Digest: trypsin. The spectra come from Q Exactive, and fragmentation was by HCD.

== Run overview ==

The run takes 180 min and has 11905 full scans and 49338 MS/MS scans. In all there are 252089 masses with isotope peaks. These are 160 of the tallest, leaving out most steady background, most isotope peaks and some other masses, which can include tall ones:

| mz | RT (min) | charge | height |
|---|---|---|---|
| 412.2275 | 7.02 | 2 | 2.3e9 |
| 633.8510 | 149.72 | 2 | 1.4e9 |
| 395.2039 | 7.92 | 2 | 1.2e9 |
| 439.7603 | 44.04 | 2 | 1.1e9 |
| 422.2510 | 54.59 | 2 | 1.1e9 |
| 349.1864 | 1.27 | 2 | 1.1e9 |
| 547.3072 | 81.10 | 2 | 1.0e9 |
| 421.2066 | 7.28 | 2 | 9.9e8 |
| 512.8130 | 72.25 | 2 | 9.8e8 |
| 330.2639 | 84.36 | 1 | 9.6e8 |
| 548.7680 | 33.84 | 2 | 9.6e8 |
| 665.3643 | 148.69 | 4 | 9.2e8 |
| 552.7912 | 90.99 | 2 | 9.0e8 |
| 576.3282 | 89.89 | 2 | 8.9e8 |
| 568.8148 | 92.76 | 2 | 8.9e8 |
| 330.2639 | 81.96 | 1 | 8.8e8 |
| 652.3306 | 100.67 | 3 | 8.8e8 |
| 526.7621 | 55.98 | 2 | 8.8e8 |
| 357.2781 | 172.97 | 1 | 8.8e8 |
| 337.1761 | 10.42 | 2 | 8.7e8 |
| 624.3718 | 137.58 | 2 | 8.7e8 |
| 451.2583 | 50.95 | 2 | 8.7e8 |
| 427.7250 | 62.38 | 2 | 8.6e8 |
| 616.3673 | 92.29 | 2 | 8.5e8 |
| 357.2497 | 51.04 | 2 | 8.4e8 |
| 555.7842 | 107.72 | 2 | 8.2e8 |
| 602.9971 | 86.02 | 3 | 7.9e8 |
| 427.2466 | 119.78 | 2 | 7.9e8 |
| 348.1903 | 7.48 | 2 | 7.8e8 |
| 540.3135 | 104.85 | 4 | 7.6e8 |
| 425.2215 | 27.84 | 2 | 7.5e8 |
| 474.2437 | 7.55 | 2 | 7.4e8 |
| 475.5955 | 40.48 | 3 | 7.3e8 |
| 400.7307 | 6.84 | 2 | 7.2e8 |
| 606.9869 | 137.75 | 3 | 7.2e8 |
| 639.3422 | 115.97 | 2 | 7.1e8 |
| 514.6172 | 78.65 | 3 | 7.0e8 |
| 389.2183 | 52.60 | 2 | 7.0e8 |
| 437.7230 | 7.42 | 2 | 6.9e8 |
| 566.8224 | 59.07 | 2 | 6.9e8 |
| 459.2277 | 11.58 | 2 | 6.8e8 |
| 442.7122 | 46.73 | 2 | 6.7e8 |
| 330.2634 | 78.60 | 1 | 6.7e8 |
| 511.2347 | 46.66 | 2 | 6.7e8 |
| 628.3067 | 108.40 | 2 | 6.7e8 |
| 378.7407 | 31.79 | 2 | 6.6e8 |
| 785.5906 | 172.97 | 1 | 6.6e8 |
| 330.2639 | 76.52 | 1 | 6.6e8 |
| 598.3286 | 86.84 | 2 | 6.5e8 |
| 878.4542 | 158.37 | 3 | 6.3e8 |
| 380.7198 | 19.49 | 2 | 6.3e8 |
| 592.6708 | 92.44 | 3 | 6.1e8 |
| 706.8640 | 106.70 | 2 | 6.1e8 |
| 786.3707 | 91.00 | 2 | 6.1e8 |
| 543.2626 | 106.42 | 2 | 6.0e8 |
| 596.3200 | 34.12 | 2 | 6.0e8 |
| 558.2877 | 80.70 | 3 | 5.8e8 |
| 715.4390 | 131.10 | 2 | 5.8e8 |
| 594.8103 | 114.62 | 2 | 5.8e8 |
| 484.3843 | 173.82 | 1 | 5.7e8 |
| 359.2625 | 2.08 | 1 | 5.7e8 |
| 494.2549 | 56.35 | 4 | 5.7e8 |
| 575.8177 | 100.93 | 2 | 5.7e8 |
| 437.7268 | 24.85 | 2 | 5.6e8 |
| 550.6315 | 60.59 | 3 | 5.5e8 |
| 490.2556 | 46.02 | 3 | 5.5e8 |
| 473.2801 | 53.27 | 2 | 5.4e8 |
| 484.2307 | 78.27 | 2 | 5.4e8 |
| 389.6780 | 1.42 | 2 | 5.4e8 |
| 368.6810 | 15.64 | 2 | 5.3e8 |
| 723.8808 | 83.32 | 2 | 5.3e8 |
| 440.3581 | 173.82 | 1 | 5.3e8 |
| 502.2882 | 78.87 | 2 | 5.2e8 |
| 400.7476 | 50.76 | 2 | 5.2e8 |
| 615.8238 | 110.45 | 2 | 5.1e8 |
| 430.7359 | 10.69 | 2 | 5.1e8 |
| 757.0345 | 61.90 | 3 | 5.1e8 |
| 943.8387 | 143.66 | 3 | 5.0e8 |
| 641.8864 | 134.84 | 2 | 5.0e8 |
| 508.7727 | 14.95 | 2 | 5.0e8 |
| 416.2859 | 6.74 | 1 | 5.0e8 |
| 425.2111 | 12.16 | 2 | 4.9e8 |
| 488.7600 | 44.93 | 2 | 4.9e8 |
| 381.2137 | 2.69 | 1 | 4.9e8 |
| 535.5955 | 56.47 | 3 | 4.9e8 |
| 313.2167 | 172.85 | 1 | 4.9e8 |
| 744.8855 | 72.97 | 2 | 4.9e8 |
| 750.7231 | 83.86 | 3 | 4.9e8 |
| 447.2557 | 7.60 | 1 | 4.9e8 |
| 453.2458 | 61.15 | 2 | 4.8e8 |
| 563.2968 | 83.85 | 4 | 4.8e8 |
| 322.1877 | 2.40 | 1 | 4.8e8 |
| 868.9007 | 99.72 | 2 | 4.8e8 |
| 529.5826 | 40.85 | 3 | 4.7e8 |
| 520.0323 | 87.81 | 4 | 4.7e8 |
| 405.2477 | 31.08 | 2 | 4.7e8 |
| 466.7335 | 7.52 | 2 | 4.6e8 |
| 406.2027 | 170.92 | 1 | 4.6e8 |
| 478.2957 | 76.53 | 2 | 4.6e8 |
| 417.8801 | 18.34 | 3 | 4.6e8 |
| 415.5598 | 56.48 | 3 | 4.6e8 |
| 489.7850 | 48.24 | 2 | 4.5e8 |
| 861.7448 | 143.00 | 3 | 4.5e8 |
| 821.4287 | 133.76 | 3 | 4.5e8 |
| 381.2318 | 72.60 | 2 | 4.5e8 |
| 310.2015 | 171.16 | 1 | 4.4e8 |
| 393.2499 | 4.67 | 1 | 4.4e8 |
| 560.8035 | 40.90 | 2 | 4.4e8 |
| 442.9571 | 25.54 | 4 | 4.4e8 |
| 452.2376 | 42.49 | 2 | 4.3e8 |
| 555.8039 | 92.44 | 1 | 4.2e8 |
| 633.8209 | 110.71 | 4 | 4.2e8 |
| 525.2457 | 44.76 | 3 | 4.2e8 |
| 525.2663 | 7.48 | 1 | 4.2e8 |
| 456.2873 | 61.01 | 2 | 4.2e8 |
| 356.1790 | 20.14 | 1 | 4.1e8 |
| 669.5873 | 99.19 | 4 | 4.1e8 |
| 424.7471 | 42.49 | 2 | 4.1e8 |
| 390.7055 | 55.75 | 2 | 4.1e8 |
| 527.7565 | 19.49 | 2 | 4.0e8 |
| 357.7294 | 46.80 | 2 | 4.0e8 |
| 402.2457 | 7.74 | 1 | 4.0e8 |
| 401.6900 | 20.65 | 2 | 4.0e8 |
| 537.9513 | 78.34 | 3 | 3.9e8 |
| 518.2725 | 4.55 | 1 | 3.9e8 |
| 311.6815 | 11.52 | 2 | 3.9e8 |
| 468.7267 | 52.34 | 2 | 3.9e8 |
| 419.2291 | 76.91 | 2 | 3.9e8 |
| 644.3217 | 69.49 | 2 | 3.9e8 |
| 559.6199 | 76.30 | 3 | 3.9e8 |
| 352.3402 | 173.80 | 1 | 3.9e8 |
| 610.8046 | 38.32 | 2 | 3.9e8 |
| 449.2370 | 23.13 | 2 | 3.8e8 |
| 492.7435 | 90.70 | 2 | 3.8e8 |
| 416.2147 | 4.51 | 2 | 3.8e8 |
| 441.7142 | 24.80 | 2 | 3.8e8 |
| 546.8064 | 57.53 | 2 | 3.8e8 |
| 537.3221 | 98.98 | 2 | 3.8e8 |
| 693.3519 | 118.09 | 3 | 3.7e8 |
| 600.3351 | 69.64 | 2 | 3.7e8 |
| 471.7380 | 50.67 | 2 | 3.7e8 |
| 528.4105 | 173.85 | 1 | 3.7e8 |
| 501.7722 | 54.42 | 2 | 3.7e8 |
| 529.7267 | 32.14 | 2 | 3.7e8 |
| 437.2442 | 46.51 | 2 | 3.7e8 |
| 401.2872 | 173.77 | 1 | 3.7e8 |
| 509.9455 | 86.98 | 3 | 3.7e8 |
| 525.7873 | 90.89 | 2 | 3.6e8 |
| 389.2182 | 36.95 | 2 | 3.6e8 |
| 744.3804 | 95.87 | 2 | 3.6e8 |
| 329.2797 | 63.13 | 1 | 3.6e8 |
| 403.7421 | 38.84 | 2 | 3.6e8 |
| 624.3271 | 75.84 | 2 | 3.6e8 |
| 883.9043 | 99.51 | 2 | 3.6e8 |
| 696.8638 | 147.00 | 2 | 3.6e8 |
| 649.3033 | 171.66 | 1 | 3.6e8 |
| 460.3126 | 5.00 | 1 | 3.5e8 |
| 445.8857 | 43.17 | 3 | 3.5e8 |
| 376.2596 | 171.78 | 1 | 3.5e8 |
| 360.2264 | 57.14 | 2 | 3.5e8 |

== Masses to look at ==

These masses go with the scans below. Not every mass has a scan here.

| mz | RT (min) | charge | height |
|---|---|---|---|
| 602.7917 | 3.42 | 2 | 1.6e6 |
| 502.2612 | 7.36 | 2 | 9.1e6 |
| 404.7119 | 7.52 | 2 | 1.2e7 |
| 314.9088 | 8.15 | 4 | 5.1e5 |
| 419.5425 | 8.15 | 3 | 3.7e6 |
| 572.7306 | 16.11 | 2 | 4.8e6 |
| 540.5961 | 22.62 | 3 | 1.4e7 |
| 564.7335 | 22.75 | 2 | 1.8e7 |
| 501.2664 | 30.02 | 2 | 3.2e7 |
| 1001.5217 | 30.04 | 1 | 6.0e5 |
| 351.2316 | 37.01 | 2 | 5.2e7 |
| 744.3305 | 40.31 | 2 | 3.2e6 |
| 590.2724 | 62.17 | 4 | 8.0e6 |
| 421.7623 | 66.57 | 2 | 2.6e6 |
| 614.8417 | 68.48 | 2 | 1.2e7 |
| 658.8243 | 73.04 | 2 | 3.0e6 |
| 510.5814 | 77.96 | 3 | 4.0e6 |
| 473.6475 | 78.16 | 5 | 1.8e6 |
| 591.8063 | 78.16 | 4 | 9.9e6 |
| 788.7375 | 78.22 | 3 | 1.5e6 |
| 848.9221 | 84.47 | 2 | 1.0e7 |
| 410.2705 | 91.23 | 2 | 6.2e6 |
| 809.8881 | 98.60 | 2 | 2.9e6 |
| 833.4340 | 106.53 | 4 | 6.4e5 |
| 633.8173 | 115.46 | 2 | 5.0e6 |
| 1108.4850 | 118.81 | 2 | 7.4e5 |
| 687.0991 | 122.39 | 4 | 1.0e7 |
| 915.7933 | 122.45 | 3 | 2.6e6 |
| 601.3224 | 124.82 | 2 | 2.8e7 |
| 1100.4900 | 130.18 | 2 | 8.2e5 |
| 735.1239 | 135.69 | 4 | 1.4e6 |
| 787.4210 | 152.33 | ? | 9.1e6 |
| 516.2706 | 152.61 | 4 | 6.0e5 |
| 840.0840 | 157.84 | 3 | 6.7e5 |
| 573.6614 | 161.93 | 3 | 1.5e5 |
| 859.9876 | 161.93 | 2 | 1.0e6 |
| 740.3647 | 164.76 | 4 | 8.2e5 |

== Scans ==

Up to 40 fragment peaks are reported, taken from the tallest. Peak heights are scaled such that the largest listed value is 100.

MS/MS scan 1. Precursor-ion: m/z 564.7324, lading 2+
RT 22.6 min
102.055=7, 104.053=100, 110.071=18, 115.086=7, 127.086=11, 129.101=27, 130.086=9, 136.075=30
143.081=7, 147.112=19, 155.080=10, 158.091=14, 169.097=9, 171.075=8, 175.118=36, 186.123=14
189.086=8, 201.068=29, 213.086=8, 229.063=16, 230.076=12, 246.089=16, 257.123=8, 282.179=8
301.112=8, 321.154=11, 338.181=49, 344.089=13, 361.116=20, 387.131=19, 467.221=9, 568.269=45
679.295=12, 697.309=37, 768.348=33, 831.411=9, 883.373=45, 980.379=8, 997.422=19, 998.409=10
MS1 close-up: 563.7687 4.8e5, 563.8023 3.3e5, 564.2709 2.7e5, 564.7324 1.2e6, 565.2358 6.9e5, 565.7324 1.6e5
Assignment: MNDAETEYR
Estimated probability: 0.99
Peak identities: imm(E) (102.055), imm(M) (104.053), imm(Y) (136.075), y1-NH3 (158.091), y1 (175.118), b2-NH3 (229.063), int. ND (230.076), b2 (246.089), int. NDA (301.112), y2-NH3 (321.154), y2 (338.181), b3-NH3 (344.089), b3 (361.116), y3 (467.221), y4 (568.269), y5-H2O (679.295), y5 (697.309), y6 (768.348), y7 (883.373), y8 (997.422)

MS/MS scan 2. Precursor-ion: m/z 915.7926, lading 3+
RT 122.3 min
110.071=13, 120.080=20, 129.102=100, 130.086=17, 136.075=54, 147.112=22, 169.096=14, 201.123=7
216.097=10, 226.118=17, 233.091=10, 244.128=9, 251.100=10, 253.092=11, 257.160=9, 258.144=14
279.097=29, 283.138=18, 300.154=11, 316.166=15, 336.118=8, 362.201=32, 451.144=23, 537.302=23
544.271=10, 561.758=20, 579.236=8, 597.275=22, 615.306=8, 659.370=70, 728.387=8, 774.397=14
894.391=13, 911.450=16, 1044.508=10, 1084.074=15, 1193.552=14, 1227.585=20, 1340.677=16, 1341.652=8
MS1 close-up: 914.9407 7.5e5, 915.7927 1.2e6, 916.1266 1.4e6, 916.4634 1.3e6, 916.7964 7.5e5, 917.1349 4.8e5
Assignment: YDGDKPAFIDALVLSTQHDPSISQK
Estimated probability: 0.99
Peak identities: imm(H) (110.071), imm(F) (120.080), y1-H2O (129.102), y1-NH3 (130.086), imm(Y) (136.075), y1 (147.112), int. PA (169.096), int. LS (201.123), int. SQ (216.097), int. DK (244.128), a2 (251.100), int. HD (253.092), y2-H2O (257.160), y2-NH3 (258.144), b2 (279.097), int. IDA (300.154), int. PAF (316.166), b3 (336.118), y3 (362.201), b4 (451.144), int. PAFID (544.271), b10²⁺ (561.758), b5 (579.236), b11²⁺ (597.275), y6 (659.370), y7 (774.397), b8 (894.391), y8 (911.450), y20²⁺ (1084.074), b11 (1193.552), y11 (1227.585), y12 (1340.677)

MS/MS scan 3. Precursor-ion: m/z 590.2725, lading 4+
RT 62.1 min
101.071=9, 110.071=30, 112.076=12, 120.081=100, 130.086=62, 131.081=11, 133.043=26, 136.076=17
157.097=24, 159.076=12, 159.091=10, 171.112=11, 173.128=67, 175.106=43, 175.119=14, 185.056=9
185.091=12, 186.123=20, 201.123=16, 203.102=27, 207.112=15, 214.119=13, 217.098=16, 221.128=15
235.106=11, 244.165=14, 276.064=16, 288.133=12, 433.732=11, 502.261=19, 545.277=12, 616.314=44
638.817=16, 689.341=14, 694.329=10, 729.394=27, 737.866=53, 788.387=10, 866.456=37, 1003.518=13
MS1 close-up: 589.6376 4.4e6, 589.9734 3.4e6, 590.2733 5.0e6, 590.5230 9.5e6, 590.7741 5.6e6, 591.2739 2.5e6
Assignment: TTFSAC(+57.02)DTPTSWHHIAQQNR
Estimated probability: 0.99
Peak identities: imm(Q) (101.071), imm(H) (110.071), imm(F) (120.081), int. SA-CO (131.081), imm(C(cam)) (133.043), int. SA (159.076), imm(W) (159.091), a2 (175.106), y1 (175.119), b2-H2O (185.091), b2 (203.102), int. FS-CO (207.112), int. FS-H2O (217.098), int. FS (235.106), int. C(+57.02)D (276.064), y7²⁺ (433.732), y8²⁺ (502.261), y4 (545.277), y5 (616.314), y10²⁺ (638.817), y11²⁺ (689.341), y6 (729.394), y12²⁺ (737.866), y13²⁺ (788.387), y7 (866.456), y8 (1003.518)

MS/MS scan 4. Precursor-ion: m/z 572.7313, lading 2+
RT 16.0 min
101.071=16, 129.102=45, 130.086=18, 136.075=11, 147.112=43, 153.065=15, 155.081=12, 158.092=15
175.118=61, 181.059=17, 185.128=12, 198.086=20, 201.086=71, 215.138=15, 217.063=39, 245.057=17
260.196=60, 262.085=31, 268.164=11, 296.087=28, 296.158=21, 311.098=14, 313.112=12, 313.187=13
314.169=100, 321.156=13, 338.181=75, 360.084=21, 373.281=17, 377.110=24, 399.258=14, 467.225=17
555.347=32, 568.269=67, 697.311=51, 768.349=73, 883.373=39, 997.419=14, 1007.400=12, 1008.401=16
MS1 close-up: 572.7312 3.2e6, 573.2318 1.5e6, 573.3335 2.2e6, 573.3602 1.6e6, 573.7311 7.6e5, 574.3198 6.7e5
Relative to scan 1, this peptide measures about 16.00 Da heavier. The peaks in common include scan 1's y1, y2, y3, y4, y5, y6, y7 and y8. Shifted by that mass: scan 1's b2 to 262.085, b3 to 377.110.
Assignment: M(+15.99)NDAETEYR
Estimated probability: 0.99
Peak identities: imm(Y) (136.075), y1-NH3 (158.092), y1 (175.118), b2-CH4SO (198.086), int. AE (201.086), b2-NH3 (245.057), b2 (262.085), b3-CH4SO (313.112), y2-NH3 (321.156), y2 (338.181), b3-NH3 (360.084), b3 (377.110), y3 (467.225), y4 (568.269), y5 (697.311), y6 (768.349), y7 (883.373), y8 (997.419)

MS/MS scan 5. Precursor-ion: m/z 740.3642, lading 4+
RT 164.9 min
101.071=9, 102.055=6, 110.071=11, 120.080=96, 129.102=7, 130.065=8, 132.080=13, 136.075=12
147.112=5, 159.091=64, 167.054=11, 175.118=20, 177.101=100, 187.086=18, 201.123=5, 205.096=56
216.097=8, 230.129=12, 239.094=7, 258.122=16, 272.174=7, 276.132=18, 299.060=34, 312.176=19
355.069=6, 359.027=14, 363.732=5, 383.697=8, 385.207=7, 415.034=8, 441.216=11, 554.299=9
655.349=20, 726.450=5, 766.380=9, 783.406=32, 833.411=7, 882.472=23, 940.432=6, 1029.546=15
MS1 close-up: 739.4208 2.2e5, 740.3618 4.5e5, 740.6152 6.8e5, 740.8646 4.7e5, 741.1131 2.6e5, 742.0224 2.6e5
Assignment: GFAWLDTGTHDSLIEASQFVQTIEHR
Estimated probability: 0.45
Lower-ranked matches: GFAWLDTGTHDSLLEASQFVQTIEHR (prob. 0.45)
Mass alone cannot separate the I and L versions.
Peak identities for the first candidate: imm(Q) (101.071), imm(E) (102.055), imm(H) (110.071), imm(F) (120.080), imm(W) (159.091), y1 (175.118), a2 (177.101), b2-H2O (187.086), int. SL (201.123), b2 (205.096), int. SQ (216.097), b3-H2O (258.122), b3 (276.132), y2 (312.176), y6-NH3²⁺ (383.697), y3 (441.216), y4 (554.299), y5 (655.349), y6-NH3 (766.380), y6 (783.406), y7 (882.472), y8 (1029.546)

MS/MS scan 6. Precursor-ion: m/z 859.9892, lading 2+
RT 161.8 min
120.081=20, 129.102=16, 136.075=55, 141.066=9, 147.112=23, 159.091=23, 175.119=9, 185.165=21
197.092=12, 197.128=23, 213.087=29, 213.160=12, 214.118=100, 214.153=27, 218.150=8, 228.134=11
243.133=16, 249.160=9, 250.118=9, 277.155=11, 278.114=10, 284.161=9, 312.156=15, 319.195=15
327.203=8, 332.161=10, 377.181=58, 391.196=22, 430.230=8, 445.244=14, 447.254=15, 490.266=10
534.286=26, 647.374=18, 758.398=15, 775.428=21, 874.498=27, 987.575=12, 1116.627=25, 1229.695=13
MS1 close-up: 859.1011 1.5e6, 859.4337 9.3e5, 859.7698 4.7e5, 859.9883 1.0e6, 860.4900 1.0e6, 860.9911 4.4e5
Assignment: VNYLLELVQLSQTAK
Estimated probability: 0.99
Peak identities: y1-H2O (129.102), imm(Y) (136.075), y1 (147.112), int. LV-CO (185.165), b2-NH3 (197.092), int. LV (213.160), b2 (214.118), y2 (218.150), int. VQ (228.134), int. LE (243.133), int. YL-CO (249.160), int. NY-CO (250.118), int. YL (277.155), int. NY (278.114), y3 (319.195), b3 (377.181), int. NYL (391.196), y4-NH3 (430.230), y4 (447.254), b4 (490.266), y5 (534.286), y6 (647.374), y7-NH3 (758.398), y7 (775.428), y8 (874.498), y9 (987.575), y10 (1116.627), y11 (1229.695)

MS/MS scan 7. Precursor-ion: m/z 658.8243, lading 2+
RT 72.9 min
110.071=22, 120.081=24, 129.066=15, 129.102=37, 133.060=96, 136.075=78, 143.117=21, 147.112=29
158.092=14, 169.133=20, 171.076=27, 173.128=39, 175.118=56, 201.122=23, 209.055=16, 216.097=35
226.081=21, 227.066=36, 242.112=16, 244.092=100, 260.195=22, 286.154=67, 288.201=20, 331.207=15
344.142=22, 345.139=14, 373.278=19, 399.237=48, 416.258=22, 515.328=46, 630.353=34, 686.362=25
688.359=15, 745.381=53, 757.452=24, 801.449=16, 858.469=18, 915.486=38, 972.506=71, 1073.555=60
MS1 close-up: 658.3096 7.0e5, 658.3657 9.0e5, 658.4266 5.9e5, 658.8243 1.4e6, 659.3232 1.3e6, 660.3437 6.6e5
Assignment: DQTGGLDDVQLR
Estimated probability: 0.99
Peak identities: y1-NH3 (158.092), y1 (175.118), a2 (216.097), b2-H2O (226.081), b2-NH3 (227.066), b2 (244.092), y2 (288.201), int. LDD (344.142), b3 (345.139), y3-NH3 (399.237), y3 (416.258), y4 (515.328), y5 (630.353), y6 (745.381), y7 (858.469), y8 (915.486), y9 (972.506), y10 (1073.555)

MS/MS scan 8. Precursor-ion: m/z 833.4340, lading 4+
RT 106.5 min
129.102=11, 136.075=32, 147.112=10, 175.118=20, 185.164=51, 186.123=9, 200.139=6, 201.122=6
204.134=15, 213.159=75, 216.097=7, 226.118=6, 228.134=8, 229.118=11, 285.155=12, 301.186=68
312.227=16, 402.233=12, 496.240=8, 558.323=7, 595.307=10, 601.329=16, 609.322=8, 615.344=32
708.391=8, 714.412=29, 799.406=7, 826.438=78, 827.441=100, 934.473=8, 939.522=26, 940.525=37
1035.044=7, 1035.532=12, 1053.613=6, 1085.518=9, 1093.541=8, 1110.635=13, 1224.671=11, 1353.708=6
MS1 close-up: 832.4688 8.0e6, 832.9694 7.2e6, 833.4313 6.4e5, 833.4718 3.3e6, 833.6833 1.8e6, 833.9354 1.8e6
Assignment: VLVQGFTGKN(+0.98)GTLHSEQSIAYGTNIVGGVTPGK
Estimated probability: 0.70
Lower-ranked matches: VLVQGFTGKNGTLHSEQ(+0.98)SIAYGTNIVGGVTPGK (prob. 0.05)
These differ only in where the modification sits.
Peak identities for the first candidate: y1-H2O (129.102), imm(Y) (136.075), y1 (147.112), a2 (185.164), y2-H2O (186.123), int. VQ-CO (200.139), int. SI (201.122), y2 (204.134), b2 (213.159), int. QS (216.097), int. VQ (228.134), int. VQG (285.155), y3 (301.186), b3 (312.227), y4 (402.233), y6 (558.323), y7 (615.344), y8 (714.412)

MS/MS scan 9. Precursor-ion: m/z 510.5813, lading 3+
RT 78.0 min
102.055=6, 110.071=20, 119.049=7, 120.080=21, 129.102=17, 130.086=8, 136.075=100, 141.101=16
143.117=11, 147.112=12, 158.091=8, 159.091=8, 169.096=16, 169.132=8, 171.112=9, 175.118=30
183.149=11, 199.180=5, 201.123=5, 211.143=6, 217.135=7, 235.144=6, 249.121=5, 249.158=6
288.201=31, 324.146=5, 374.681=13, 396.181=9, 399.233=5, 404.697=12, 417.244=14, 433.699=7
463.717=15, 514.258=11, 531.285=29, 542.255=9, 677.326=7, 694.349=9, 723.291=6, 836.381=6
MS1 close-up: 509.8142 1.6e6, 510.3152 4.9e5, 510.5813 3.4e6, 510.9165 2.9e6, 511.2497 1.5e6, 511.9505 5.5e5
Assignment: unidentified

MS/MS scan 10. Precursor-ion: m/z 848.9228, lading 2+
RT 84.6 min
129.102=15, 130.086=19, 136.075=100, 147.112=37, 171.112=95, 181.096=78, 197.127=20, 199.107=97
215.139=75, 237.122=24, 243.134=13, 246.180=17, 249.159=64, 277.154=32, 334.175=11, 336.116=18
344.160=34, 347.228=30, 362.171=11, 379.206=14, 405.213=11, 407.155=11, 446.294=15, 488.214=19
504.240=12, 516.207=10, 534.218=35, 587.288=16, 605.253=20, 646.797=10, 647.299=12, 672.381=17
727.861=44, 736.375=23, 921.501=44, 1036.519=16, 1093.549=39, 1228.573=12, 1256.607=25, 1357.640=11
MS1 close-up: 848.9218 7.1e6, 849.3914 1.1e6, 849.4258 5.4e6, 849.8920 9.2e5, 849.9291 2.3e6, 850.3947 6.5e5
Assignment: EIPTYGDAPGSYVTVK
Estimated probability: 0.99
Peak identities: y1-H2O (129.102), y1-NH3 (130.086), imm(Y) (136.075), y1 (147.112), int. PT-CO (171.112), int. PT-H2O (181.096), int. PT (199.107), a2 (215.139), b2 (243.134), y2 (246.180), int. YGD (336.116), int. PTY-H2O (344.160), y3 (347.228), int. PTY (362.171), int. YGDA (407.155), y4 (446.294), int. PGSYV (504.240), int. PTYGD (534.218), int. PTYGDA (605.253), y14²⁺ (727.861), y7-NH3 (736.375), y9 (921.501), y10 (1036.519), y11 (1093.549), y12 (1256.607), y13 (1357.640)

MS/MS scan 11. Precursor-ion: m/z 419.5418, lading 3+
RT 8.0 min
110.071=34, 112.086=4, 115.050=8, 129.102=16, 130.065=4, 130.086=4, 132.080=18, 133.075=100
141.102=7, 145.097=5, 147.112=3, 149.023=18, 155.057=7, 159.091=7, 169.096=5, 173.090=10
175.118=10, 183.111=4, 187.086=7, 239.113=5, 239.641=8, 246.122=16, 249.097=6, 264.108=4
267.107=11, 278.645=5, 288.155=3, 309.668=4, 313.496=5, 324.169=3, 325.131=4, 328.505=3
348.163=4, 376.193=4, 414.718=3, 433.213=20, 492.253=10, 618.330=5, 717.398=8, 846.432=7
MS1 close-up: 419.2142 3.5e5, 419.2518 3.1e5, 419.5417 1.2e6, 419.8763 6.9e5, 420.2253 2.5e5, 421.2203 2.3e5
Assignment: SWHEVK(+57.02)GNSR
Estimated probability: 0.90
Peak identities: imm(H) (110.071), imm(R-NH3) (112.086), imm(W) (159.091), y1 (175.118), a2 (246.122), y5²⁺ (309.668), y8³⁺ (328.505), y3 (376.193), y7-H2O²⁺ (414.718), y4 (433.213), y8²⁺ (492.253), y5 (618.330), y6 (717.398), y7 (846.432)

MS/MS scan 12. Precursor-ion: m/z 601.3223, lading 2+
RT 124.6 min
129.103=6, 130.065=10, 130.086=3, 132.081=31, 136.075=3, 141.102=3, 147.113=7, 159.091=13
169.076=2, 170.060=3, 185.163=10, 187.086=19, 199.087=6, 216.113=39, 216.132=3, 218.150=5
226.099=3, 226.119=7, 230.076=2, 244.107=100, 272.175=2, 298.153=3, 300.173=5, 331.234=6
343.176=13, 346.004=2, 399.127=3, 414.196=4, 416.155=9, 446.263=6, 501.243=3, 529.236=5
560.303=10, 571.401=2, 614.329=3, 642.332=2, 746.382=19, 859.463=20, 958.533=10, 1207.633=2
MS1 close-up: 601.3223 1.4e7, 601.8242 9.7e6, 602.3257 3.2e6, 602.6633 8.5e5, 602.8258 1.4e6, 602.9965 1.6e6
Assignment: GWVLWNDLAK
Estimated probability: 0.99
Peak identities: y1-H2O (129.103), y1-NH3 (130.086), y1 (147.113), imm(W) (159.091), a2 (216.113), y2 (218.150), b2-H2O (226.099), int. ND (230.076), b2 (244.107), int. LW-CO (272.175), int. LW (300.173), y3 (331.234), b3 (343.176), int. NDLA (414.196), int. WND (416.155), y4 (446.263), int. LWND (529.236), y5 (560.303), y6 (746.382), y7 (859.463), y8 (958.533)

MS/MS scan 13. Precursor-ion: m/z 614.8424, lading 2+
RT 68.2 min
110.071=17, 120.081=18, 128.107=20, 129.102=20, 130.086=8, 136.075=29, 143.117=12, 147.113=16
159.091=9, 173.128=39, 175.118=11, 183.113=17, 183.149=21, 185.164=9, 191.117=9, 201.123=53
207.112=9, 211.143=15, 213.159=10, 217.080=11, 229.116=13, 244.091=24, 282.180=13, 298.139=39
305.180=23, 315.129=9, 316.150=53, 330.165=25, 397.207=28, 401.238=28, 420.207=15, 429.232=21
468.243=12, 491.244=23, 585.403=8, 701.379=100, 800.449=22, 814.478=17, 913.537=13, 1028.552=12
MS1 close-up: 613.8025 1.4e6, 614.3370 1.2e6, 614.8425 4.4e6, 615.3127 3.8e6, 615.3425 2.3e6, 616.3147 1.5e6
Assignment: VTDIVPIADASK
Estimated probability: 0.99
Peak identities: y1-H2O (129.102), y1-NH3 (130.086), y1 (147.113), a2 (173.128), b2-H2O (183.113), int. PI-CO (183.149), int. IV-CO (185.164), b2 (201.123), int. PI (211.143), int. IV (213.159), int. TD (217.080), int. DI (229.116), int. PIA (282.180), b3-H2O (298.139), y3 (305.180), b3 (316.150), int. TDI (330.165), int. PIAD (397.207), a4 (401.238), y4 (420.207), b4 (429.232), int. PIADA (468.243), y5 (491.244), y7 (701.379), y8 (800.449), y9 (913.537), y10 (1028.552)

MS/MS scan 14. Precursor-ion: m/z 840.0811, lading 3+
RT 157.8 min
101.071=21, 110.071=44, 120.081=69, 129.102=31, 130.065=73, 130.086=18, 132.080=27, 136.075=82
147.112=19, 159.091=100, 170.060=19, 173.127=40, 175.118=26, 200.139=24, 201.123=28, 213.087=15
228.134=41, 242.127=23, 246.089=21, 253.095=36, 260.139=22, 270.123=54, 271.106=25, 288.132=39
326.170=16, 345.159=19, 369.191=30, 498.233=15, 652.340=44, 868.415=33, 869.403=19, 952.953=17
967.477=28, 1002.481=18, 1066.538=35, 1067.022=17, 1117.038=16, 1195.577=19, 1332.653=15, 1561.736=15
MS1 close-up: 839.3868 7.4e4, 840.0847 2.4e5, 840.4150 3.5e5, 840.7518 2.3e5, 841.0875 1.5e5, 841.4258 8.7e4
Assignment: WTVQVMNVVEHEVVTDYLNSR
Estimated probability: 0.99
Peak identities: imm(Q) (101.071), imm(H) (110.071), imm(Y) (136.075), imm(W) (159.091), int. TV-CO (173.127), y1 (175.118), int. VQ-CO (200.139), int. TV (201.123), int. VQ (228.134), int. MN (246.089), a2 (260.139), b2-H2O (270.123), b2 (288.132), int. VMN (345.159), b3-H2O (369.191), b4-NH3 (498.233), y5 (652.340), y7 (868.415), y16²⁺ (952.953), y8 (967.477), y17²⁺ (1002.481), y9 (1066.538), y10 (1195.577), y11 (1332.653)

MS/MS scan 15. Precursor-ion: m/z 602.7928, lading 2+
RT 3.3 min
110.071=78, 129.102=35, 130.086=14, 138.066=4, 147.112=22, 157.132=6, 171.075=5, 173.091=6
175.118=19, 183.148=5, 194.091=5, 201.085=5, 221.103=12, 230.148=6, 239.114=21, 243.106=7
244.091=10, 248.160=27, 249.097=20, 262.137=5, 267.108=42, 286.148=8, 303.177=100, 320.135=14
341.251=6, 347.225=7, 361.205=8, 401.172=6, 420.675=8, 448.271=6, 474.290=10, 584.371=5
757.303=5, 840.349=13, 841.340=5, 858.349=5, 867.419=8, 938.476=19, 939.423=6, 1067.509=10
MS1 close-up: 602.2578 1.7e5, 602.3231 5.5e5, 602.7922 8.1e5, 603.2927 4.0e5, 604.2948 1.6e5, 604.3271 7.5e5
Assignment: HEASSSSATVTK
Estimated probability: 0.99
Peak identities: imm(H) (110.071), y1-H2O (129.102), y1-NH3 (130.086), y1 (147.112), int. AT (173.091), int. EA (201.085), y2-H2O (230.148), a2 (239.114), y2 (248.160), b2-H2O (249.097), b2 (267.108), b3-H2O (320.135), y3 (347.225), b9-H2O²⁺ (420.675), y4 (448.271), b8 (757.303), b9-H2O (840.349), b9 (858.349), y9 (867.419), y10 (938.476), y11 (1067.509)

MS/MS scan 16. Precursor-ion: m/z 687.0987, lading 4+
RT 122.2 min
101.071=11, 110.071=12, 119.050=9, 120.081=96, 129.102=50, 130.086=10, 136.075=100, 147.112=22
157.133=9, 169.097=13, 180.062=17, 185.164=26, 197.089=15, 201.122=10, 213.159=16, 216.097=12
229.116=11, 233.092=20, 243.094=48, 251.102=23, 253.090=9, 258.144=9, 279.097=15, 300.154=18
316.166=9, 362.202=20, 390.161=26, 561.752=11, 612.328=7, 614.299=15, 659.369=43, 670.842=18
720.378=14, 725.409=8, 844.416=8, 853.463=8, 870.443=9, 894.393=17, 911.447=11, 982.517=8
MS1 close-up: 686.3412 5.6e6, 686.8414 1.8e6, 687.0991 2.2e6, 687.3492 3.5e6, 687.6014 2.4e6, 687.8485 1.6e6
The same neutral mass as scan 2, in a different charge state and at about the same time. The peaks in common include that scan's b2, b8, b10²⁺, y1, y3, y6 and y8.
Assignment: YDGDKPAFIDALVLSTQHDPSISQK
Estimated probability: 0.90
Peak identities: imm(Q) (101.071), imm(H) (110.071), imm(F) (120.081), y1-H2O (129.102), y1-NH3 (130.086), imm(Y) (136.075), y1 (147.112), int. PA (169.097), int. LV-CO (185.164), int. LS (201.122), int. LV (213.159), int. SQ (216.097), int. ID (229.116), a2 (251.102), int. HD (253.090), y2-NH3 (258.144), b2 (279.097), int. IDA (300.154), int. PAF (316.166), y3 (362.202), b10²⁺ (561.752), y11²⁺ (614.299), y6 (659.369), y12²⁺ (670.842), y13²⁺ (720.378), b8 (894.393), y8 (911.447)

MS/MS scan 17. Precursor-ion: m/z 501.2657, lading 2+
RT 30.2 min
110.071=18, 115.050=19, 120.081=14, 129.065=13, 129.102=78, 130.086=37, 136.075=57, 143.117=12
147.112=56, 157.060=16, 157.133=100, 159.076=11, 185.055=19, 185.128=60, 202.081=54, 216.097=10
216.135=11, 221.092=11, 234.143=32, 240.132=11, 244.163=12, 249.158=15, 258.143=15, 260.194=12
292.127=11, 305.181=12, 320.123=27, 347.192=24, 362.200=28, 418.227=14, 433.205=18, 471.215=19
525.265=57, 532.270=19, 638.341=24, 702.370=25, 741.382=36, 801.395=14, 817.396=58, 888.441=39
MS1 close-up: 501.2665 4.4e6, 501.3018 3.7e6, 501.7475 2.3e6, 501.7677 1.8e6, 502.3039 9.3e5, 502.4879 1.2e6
Assignment: IADGLNAAEK
Estimated probability: 0.99
Peak identities: y1-H2O (129.102), y1-NH3 (130.086), y1 (147.112), a2 (157.133), b2 (185.128), y2-H2O (258.143), y3 (347.192), y4 (418.227), y5 (532.270), y7 (702.370), y8 (817.396), y9 (888.441)

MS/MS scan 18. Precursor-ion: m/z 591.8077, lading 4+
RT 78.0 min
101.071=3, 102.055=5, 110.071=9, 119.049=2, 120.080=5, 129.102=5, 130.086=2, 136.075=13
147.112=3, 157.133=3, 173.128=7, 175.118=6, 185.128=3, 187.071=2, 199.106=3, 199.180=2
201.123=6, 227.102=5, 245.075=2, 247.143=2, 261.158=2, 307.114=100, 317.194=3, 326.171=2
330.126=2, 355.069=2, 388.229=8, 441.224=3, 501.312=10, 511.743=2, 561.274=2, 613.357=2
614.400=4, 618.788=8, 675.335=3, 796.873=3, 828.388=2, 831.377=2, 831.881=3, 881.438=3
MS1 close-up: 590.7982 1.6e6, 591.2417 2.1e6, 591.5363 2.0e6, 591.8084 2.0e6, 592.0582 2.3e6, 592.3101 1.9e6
Assignment: ERYELHHGVDIQDSAIIAAAR
Estimated probability: 0.99
Peak identities: imm(Q) (101.071), a1 (102.055), imm(H) (110.071), imm(Y) (136.075), y1 (175.118), y3 (317.194), y4 (388.229), y5 (501.312), b8²⁺ (511.743), b9²⁺ (561.274), y6 (614.400), b10²⁺ (618.788), b11²⁺ (675.335), b13²⁺ (796.873), b6 (828.388), b14-H2O²⁺ (831.377), b14-NH3²⁺ (831.881)

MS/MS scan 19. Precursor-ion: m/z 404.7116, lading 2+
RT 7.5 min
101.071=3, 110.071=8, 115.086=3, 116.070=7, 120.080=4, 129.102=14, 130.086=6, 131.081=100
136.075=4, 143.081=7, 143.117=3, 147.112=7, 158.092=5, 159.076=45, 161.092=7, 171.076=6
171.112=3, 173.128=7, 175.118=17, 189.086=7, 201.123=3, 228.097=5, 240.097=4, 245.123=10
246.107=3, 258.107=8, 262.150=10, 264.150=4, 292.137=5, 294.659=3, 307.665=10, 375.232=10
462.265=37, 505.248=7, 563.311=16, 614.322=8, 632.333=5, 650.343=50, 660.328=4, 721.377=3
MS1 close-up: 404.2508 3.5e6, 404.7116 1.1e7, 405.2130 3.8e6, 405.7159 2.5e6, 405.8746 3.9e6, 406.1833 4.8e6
Assignment: SASTSISR
Estimated probability: 0.99
Peak identities: a2 (131.081), y1-NH3 (158.092), b2 (159.076), int. ST-CO (161.092), int. ST-H2O (171.076), int. SI-CO (173.128), y1 (175.118), int. ST (189.086), int. SI (201.123), b3-H2O (228.097), y2-NH3 (245.123), b3 (246.107), y2 (262.150), y3 (375.232), y4 (462.265), y5 (563.311), y6-H2O (632.333), y6 (650.343), y7 (721.377)

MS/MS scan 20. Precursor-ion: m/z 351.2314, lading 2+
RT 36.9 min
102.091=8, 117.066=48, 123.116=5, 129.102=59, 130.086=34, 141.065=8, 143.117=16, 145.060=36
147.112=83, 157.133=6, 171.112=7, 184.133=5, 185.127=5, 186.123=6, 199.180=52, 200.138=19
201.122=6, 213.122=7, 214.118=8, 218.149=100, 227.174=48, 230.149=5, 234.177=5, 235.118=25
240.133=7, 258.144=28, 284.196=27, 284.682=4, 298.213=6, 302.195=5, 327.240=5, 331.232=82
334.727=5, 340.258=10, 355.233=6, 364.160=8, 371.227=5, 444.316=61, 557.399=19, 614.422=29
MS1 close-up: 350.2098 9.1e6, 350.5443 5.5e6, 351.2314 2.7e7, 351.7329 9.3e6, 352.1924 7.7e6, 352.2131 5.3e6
Assignment: SGLILAK
Estimated probability: 0.99
Peak identities: a2 (117.066), y1-H2O (129.102), y1-NH3 (130.086), int. GL-CO (143.117), b2 (145.060), y1 (147.112), int. LA-CO (157.133), int. GL (171.112), int. LA (185.127), int. LI-CO (199.180), y2-H2O (200.138), y2-NH3 (201.122), y2 (218.149), int. LI (227.174), a3 (230.149), b3-H2O (240.133), b3 (258.144), int. GLI (284.196), int. ILA (298.213), y3 (331.232), int. LIL (340.258), b4 (371.227), y4 (444.316), y5 (557.399), y6 (614.422)

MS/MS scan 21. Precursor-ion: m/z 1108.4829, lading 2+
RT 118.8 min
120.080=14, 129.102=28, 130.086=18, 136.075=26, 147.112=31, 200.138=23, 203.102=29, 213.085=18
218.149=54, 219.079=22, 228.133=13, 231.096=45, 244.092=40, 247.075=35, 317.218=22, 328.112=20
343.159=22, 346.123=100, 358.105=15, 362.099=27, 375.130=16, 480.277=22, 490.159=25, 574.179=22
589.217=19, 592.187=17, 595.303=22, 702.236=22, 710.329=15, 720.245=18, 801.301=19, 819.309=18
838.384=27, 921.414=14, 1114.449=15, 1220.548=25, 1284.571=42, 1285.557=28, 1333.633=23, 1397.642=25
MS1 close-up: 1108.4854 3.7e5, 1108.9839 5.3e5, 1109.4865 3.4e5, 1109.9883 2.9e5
Assignment: TEDMDQVLGLEM(+15.99)GADDYVAK
Estimated probability: 0.99
Peak identities: y1-H2O (129.102), y1-NH3 (130.086), imm(Y) (136.075), y1 (147.112), y2-H2O (200.138), a2 (203.102), b2-H2O (213.085), y2 (218.149), int. DM-CO (219.079), int. QV (228.133), b2 (231.096), int. DQ (244.092), int. DM (247.075), y3 (317.218), b3-H2O (328.112), int. DQV (343.159), b3 (346.123), int. DMD (362.099), int. MDQ (375.130), y4 (480.277), int. DMDQ (490.159), b5-H2O (574.179), b5 (592.187), y5 (595.303), b6-H2O (702.236), y6 (710.329), b6 (720.245), b7-H2O (801.301), b7 (819.309), y8 (838.384), y10 (1114.449), y12 (1284.571), y13 (1397.642)

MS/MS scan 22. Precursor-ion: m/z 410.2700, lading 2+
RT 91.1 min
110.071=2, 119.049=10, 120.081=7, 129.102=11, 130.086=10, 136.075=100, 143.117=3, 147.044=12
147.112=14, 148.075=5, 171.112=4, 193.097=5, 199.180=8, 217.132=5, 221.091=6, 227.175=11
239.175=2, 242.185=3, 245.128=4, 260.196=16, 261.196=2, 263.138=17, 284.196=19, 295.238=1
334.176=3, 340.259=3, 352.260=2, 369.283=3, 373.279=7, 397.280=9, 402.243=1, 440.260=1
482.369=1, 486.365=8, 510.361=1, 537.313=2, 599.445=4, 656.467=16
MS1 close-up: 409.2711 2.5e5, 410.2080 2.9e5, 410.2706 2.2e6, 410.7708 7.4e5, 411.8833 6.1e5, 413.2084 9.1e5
Assignment: YGILLLK
Estimated probability: 0.99
Peak identities: y1-H2O (129.102), y1-NH3 (130.086), imm(Y) (136.075), int. GI-CO (143.117), y1 (147.112), int. GI (171.112), a2 (193.097), int. IL-CO (199.180), b2 (221.091), int. IL (227.175), y2-H2O (242.185), y2 (260.196), int. GIL (284.196), b3 (334.176), int. ILL (340.259), y3 (373.279), int. GILL (397.280), y4 (486.365), y5 (599.445), y6 (656.467)

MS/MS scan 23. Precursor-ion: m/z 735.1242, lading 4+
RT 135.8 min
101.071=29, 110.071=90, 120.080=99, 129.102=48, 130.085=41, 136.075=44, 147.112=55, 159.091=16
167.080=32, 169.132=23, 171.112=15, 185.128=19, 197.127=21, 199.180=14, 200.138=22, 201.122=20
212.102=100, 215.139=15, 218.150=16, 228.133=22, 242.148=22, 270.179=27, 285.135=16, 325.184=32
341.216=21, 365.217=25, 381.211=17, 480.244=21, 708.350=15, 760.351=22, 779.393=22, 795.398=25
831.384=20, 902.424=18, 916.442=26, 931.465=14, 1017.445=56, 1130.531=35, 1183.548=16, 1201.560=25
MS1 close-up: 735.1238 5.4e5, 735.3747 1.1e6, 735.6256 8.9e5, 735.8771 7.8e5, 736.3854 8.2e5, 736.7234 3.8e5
Assignment: GAPNLTPSTHTTLEVFNLQHAIDDFAK
Estimated probability: 0.90
Peak identities: a2 (101.071), imm(H) (110.071), imm(F) (120.080), y1-H2O (129.102), y1-NH3 (130.085), y1 (147.112), y2-H2O (200.138), y2-NH3 (201.122), y2 (218.150), int. PNL (325.184), y3 (365.217), y4 (480.244), y6 (708.350), y7 (779.393), y21³⁺ (795.398), y8 (916.442)

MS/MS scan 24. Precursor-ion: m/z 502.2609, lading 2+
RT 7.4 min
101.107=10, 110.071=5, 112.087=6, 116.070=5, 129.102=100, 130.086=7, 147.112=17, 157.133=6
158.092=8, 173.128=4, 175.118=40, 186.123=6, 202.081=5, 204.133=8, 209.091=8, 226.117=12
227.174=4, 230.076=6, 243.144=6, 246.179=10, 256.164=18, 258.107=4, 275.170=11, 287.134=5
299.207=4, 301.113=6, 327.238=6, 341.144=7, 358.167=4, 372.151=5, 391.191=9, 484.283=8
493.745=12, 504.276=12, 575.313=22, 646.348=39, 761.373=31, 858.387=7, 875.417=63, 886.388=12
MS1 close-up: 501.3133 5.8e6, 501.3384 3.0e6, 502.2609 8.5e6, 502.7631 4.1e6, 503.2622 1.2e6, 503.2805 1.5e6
Assignment: KNDAALSER
Estimated probability: 0.99
Peak identities: a1 (101.107), imm(R-NH3) (112.087), y1-NH3 (158.092), y1 (175.118), int. ND-CO (202.081), b2-NH3 (226.117), int. ND (230.076), b2 (243.144), int. AAL (256.164), int. DAA (258.107), y2-NH3 (287.134), int. NDA (301.113), b3-NH3 (341.144), b3 (358.167), int. NDAA (372.151), y3 (391.191), precursor-NH3²⁺ (493.745), y4 (504.276), y5 (575.313), y6 (646.348), y7 (761.373), y8-NH3 (858.387), y8 (875.417)

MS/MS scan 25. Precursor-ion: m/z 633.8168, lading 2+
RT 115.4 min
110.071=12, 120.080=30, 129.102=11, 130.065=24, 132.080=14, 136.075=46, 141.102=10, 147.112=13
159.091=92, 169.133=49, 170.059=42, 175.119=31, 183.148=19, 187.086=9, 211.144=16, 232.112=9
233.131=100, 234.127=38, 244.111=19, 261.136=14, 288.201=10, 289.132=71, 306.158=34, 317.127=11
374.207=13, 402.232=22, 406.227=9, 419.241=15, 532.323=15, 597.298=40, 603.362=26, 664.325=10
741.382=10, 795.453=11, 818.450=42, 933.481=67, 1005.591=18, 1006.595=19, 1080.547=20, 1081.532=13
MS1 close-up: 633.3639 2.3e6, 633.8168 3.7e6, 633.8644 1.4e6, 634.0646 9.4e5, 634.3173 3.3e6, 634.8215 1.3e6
Assignment: WFDSQALMLR
Estimated probability: 0.99
Peak identities: imm(F) (120.080), imm(W) (159.091), y1 (175.119), y2 (288.201), a2 (306.158), y3 (419.241), y4 (532.323), y5 (603.362), y7 (818.450), y8 (933.481), y9 (1080.547)

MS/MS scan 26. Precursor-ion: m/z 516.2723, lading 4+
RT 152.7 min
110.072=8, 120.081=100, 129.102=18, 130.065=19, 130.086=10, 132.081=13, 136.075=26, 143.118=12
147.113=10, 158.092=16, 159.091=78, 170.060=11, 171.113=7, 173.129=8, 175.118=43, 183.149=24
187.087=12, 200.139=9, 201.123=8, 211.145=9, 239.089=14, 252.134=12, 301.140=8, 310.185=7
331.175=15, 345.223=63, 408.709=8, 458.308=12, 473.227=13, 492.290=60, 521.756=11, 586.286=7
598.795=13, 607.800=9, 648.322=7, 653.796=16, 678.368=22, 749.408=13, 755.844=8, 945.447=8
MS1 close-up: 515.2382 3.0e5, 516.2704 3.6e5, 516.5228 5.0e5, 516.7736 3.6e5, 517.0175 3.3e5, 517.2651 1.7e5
Assignment: no peptide assigned

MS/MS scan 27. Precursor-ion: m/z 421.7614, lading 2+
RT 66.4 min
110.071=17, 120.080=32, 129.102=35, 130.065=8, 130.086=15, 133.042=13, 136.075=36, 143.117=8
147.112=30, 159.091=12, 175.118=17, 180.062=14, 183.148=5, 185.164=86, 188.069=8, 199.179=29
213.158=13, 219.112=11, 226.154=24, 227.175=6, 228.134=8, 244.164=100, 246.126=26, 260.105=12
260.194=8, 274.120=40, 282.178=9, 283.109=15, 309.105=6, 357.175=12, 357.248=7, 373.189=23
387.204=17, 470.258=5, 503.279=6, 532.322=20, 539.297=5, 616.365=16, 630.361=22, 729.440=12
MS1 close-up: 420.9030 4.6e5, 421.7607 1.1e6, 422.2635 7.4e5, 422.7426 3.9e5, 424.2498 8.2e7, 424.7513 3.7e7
Assignment: LVC(+57.02)LIPK
Estimated probability: 0.99
Peak identities: y1-H2O (129.102), y1-NH3 (130.086), imm(C(cam)) (133.042), y1 (147.112), a2 (185.164), b2 (213.158), y2-H2O (226.154), y2 (244.164), y3 (357.248), b3 (373.189), int. C(+57.02)LI (387.204), y5 (630.361)

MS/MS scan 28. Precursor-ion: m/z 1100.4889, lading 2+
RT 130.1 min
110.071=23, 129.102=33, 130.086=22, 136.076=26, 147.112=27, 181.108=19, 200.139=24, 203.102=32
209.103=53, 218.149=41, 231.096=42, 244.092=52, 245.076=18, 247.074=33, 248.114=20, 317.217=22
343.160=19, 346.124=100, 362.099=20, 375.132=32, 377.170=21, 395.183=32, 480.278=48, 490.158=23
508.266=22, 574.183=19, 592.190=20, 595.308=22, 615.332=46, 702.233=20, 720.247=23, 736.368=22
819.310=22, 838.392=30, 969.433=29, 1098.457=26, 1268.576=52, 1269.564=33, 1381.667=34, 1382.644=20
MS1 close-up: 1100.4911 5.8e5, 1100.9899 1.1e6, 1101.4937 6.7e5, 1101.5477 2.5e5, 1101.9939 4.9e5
Compared with scan 21, this peptide measures about 15.99 Da lighter. The peaks in common include scan 21's b6, b7, y1, y2, y3, y4, y5 and y8. Moved by the same mass: scan 21's y12 to 1268.576, y13 to 1381.667.
Assignment: TEDMDQVLGLEMGADDYVAK
Estimated probability: 0.99
Peak identities: y1-H2O (129.102), y1-NH3 (130.086), imm(Y) (136.076), y1 (147.112), y2-H2O (200.139), a2 (203.102), y2 (218.149), b2 (231.096), int. DQ (244.092), int. ED (245.076), int. DM (247.074), y3 (317.217), int. DQV (343.160), b3 (346.124), int. DMD (362.099), int. MDQ (375.132), y4 (480.278), int. DMDQ (490.158), b5-H2O (574.183), b5 (592.190), y5 (595.308), b6-H2O (702.233), b6 (720.247), b7 (819.310), y8 (838.392), y9 (969.433), y12 (1268.576), y13 (1381.667)

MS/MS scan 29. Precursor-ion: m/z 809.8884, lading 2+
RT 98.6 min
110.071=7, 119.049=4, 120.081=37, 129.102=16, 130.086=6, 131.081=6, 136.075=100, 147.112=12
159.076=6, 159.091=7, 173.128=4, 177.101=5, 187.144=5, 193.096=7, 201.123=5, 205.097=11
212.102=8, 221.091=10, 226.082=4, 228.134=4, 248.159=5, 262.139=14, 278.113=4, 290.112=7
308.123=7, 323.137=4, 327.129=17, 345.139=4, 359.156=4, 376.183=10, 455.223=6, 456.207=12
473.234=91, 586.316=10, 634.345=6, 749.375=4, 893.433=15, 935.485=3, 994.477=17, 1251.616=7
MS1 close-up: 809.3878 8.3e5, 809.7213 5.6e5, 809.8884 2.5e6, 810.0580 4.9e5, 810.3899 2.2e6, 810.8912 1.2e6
Assignment: FGYGSLTGSYLPNDK
Estimated probability: 0.99
Peak identities: imm(F) (120.081), y1-H2O (129.102), y1-NH3 (130.086), int. TG-CO (131.081), imm(Y) (136.075), y1 (147.112), int. TG (159.076), int. SL-CO (173.128), a2 (177.101), int. GY-CO (193.096), int. SL (201.123), b2 (205.097), int. PN (212.102), int. GY (221.091), y2 (262.139), int. GYG (278.113), int. YGS-H2O (290.112), int. YGS (308.123), int. PND (327.129), y3-NH3 (359.156), y3 (376.183), y4-H2O (455.223), y4-NH3 (456.207), y4 (473.234), y5 (586.316), y6 (749.375), y8 (893.433), y9 (994.477), y12 (1251.616)

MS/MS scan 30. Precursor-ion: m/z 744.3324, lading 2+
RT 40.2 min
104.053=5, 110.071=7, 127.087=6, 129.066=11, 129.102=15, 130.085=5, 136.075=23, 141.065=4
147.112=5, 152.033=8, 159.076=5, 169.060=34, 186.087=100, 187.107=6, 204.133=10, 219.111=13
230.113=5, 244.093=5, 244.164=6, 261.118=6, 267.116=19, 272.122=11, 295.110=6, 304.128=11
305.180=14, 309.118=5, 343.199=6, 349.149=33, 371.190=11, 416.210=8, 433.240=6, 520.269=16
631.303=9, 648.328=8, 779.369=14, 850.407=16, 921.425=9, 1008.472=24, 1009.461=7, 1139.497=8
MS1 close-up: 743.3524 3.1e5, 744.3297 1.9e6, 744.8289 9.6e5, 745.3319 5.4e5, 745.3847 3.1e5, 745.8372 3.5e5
Assignment: GQYMSAAMQSQTGK
Estimated probability: 0.99
Peak identities: imm(M) (104.053), y1-H2O (129.102), y1-NH3 (130.085), imm(Y) (136.075), int. SA-H2O (141.065), y1 (147.112), int. SA (159.076), b2-NH3 (169.060), b2 (186.087), y2-NH3 (187.107), y2 (204.133), int. QT (230.113), int. YM-CO (267.116), int. YM (295.110), y3 (305.180), b3 (349.149), y4-NH3 (416.210), y4 (433.240), y5 (520.269), y6-NH3 (631.303), y6 (648.328), y7 (779.369), y8 (850.407), y10 (1008.472)

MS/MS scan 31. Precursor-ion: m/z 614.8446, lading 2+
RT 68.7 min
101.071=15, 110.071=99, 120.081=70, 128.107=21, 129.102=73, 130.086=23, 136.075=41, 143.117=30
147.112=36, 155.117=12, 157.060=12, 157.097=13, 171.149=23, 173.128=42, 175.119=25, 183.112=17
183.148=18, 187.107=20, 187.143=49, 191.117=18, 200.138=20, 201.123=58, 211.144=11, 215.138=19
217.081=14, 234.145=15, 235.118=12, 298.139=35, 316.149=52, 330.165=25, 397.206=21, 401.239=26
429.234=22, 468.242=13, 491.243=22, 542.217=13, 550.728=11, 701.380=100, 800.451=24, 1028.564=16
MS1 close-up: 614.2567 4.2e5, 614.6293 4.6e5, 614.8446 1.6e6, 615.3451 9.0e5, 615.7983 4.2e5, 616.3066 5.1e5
Same precursor as scan 13. Recurring here: that scan's b2, b3, b4, y1, y5, y7, y8 and y10.
Assignment: VTDIVPIADASK
Estimated probability: 0.99
Peak identities: y1-H2O (129.102), y1-NH3 (130.086), y1 (147.112), a2 (173.128), b2-H2O (183.112), b2 (201.123), y2 (234.145), b3-H2O (298.139), b3 (316.149), int. TDI (330.165), int. PIAD (397.206), a4 (401.239), b4 (429.234), int. PIADA (468.242), y5 (491.243), y7 (701.380), y8 (800.451), y10 (1028.564)

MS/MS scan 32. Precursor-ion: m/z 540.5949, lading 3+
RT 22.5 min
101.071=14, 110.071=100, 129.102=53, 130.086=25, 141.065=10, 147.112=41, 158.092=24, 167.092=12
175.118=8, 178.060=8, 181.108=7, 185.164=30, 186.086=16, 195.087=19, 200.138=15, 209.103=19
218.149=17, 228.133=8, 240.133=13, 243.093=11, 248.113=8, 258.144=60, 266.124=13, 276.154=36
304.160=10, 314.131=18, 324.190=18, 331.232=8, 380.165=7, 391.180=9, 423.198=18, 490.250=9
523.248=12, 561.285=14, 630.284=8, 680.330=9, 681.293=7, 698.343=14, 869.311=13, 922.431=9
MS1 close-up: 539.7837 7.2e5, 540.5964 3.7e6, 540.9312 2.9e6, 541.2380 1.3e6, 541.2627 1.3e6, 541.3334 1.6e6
Assignment: no peptide assigned

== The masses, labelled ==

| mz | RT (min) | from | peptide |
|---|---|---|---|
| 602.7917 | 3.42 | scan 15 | HEASSSSATVTK |
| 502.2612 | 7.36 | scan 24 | KNDAALSER |
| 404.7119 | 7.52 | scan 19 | SASTSISR |
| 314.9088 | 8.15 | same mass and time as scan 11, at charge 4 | SWHEVK(+57.02)GNSR |
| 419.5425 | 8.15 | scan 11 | SWHEVK(+57.02)GNSR |
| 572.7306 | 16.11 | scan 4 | M(+15.99)NDAETEYR |
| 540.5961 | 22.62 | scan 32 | not assigned |
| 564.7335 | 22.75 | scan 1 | MNDAETEYR |
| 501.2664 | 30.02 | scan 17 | IADGLNAAEK |
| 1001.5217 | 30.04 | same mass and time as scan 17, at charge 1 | IADGLNAAEK |
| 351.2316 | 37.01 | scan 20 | SGLILAK |
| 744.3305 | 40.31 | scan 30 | GQYMSAAMQSQTGK |
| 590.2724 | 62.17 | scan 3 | TTFSAC(+57.02)DTPTSWHHIAQQNR |
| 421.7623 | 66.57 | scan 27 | LVC(+57.02)LIPK |
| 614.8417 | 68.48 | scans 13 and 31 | VTDIVPIADASK |
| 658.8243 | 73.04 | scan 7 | DQTGGLDDVQLR |
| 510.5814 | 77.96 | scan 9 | not assigned |
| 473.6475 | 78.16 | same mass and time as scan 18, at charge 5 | ERYELHHGVDIQDSAIIAAAR |
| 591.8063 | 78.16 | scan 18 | ERYELHHGVDIQDSAIIAAAR |
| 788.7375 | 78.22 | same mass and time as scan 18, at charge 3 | ERYELHHGVDIQDSAIIAAAR |
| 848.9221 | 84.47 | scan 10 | EIPTYGDAPGSYVTVK |
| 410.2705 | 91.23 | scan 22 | YGILLLK |
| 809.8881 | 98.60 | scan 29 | FGYGSLTGSYLPNDK |
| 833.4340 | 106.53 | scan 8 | VLVQGFTGKN(+0.98)GTLHSEQSIAYGTNIVGGVTPGK (uncertain) |
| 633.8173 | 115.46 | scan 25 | WFDSQALMLR |
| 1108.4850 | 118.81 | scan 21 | TEDMDQVLGLEM(+15.99)GADDYVAK |
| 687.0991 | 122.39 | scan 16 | YDGDKPAFIDALVLSTQHDPSISQK |
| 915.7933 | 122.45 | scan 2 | YDGDKPAFIDALVLSTQHDPSISQK |
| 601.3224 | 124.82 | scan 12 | GWVLWNDLAK |
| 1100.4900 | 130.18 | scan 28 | TEDMDQVLGLEMGADDYVAK |
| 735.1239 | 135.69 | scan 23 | GAPNLTPSTHTTLEVFNLQHAIDDFAK |
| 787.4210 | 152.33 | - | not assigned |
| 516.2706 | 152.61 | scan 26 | not assigned |
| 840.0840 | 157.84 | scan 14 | WTVQVMNVVEHEVVTDYLNSR |
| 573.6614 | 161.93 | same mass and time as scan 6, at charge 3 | VNYLLELVQLSQTAK |
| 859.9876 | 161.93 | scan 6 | VNYLLELVQLSQTAK |
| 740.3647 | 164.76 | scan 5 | GFAWLDTGTHDSLIEASQFVQTIEHR (I or L uncertain) |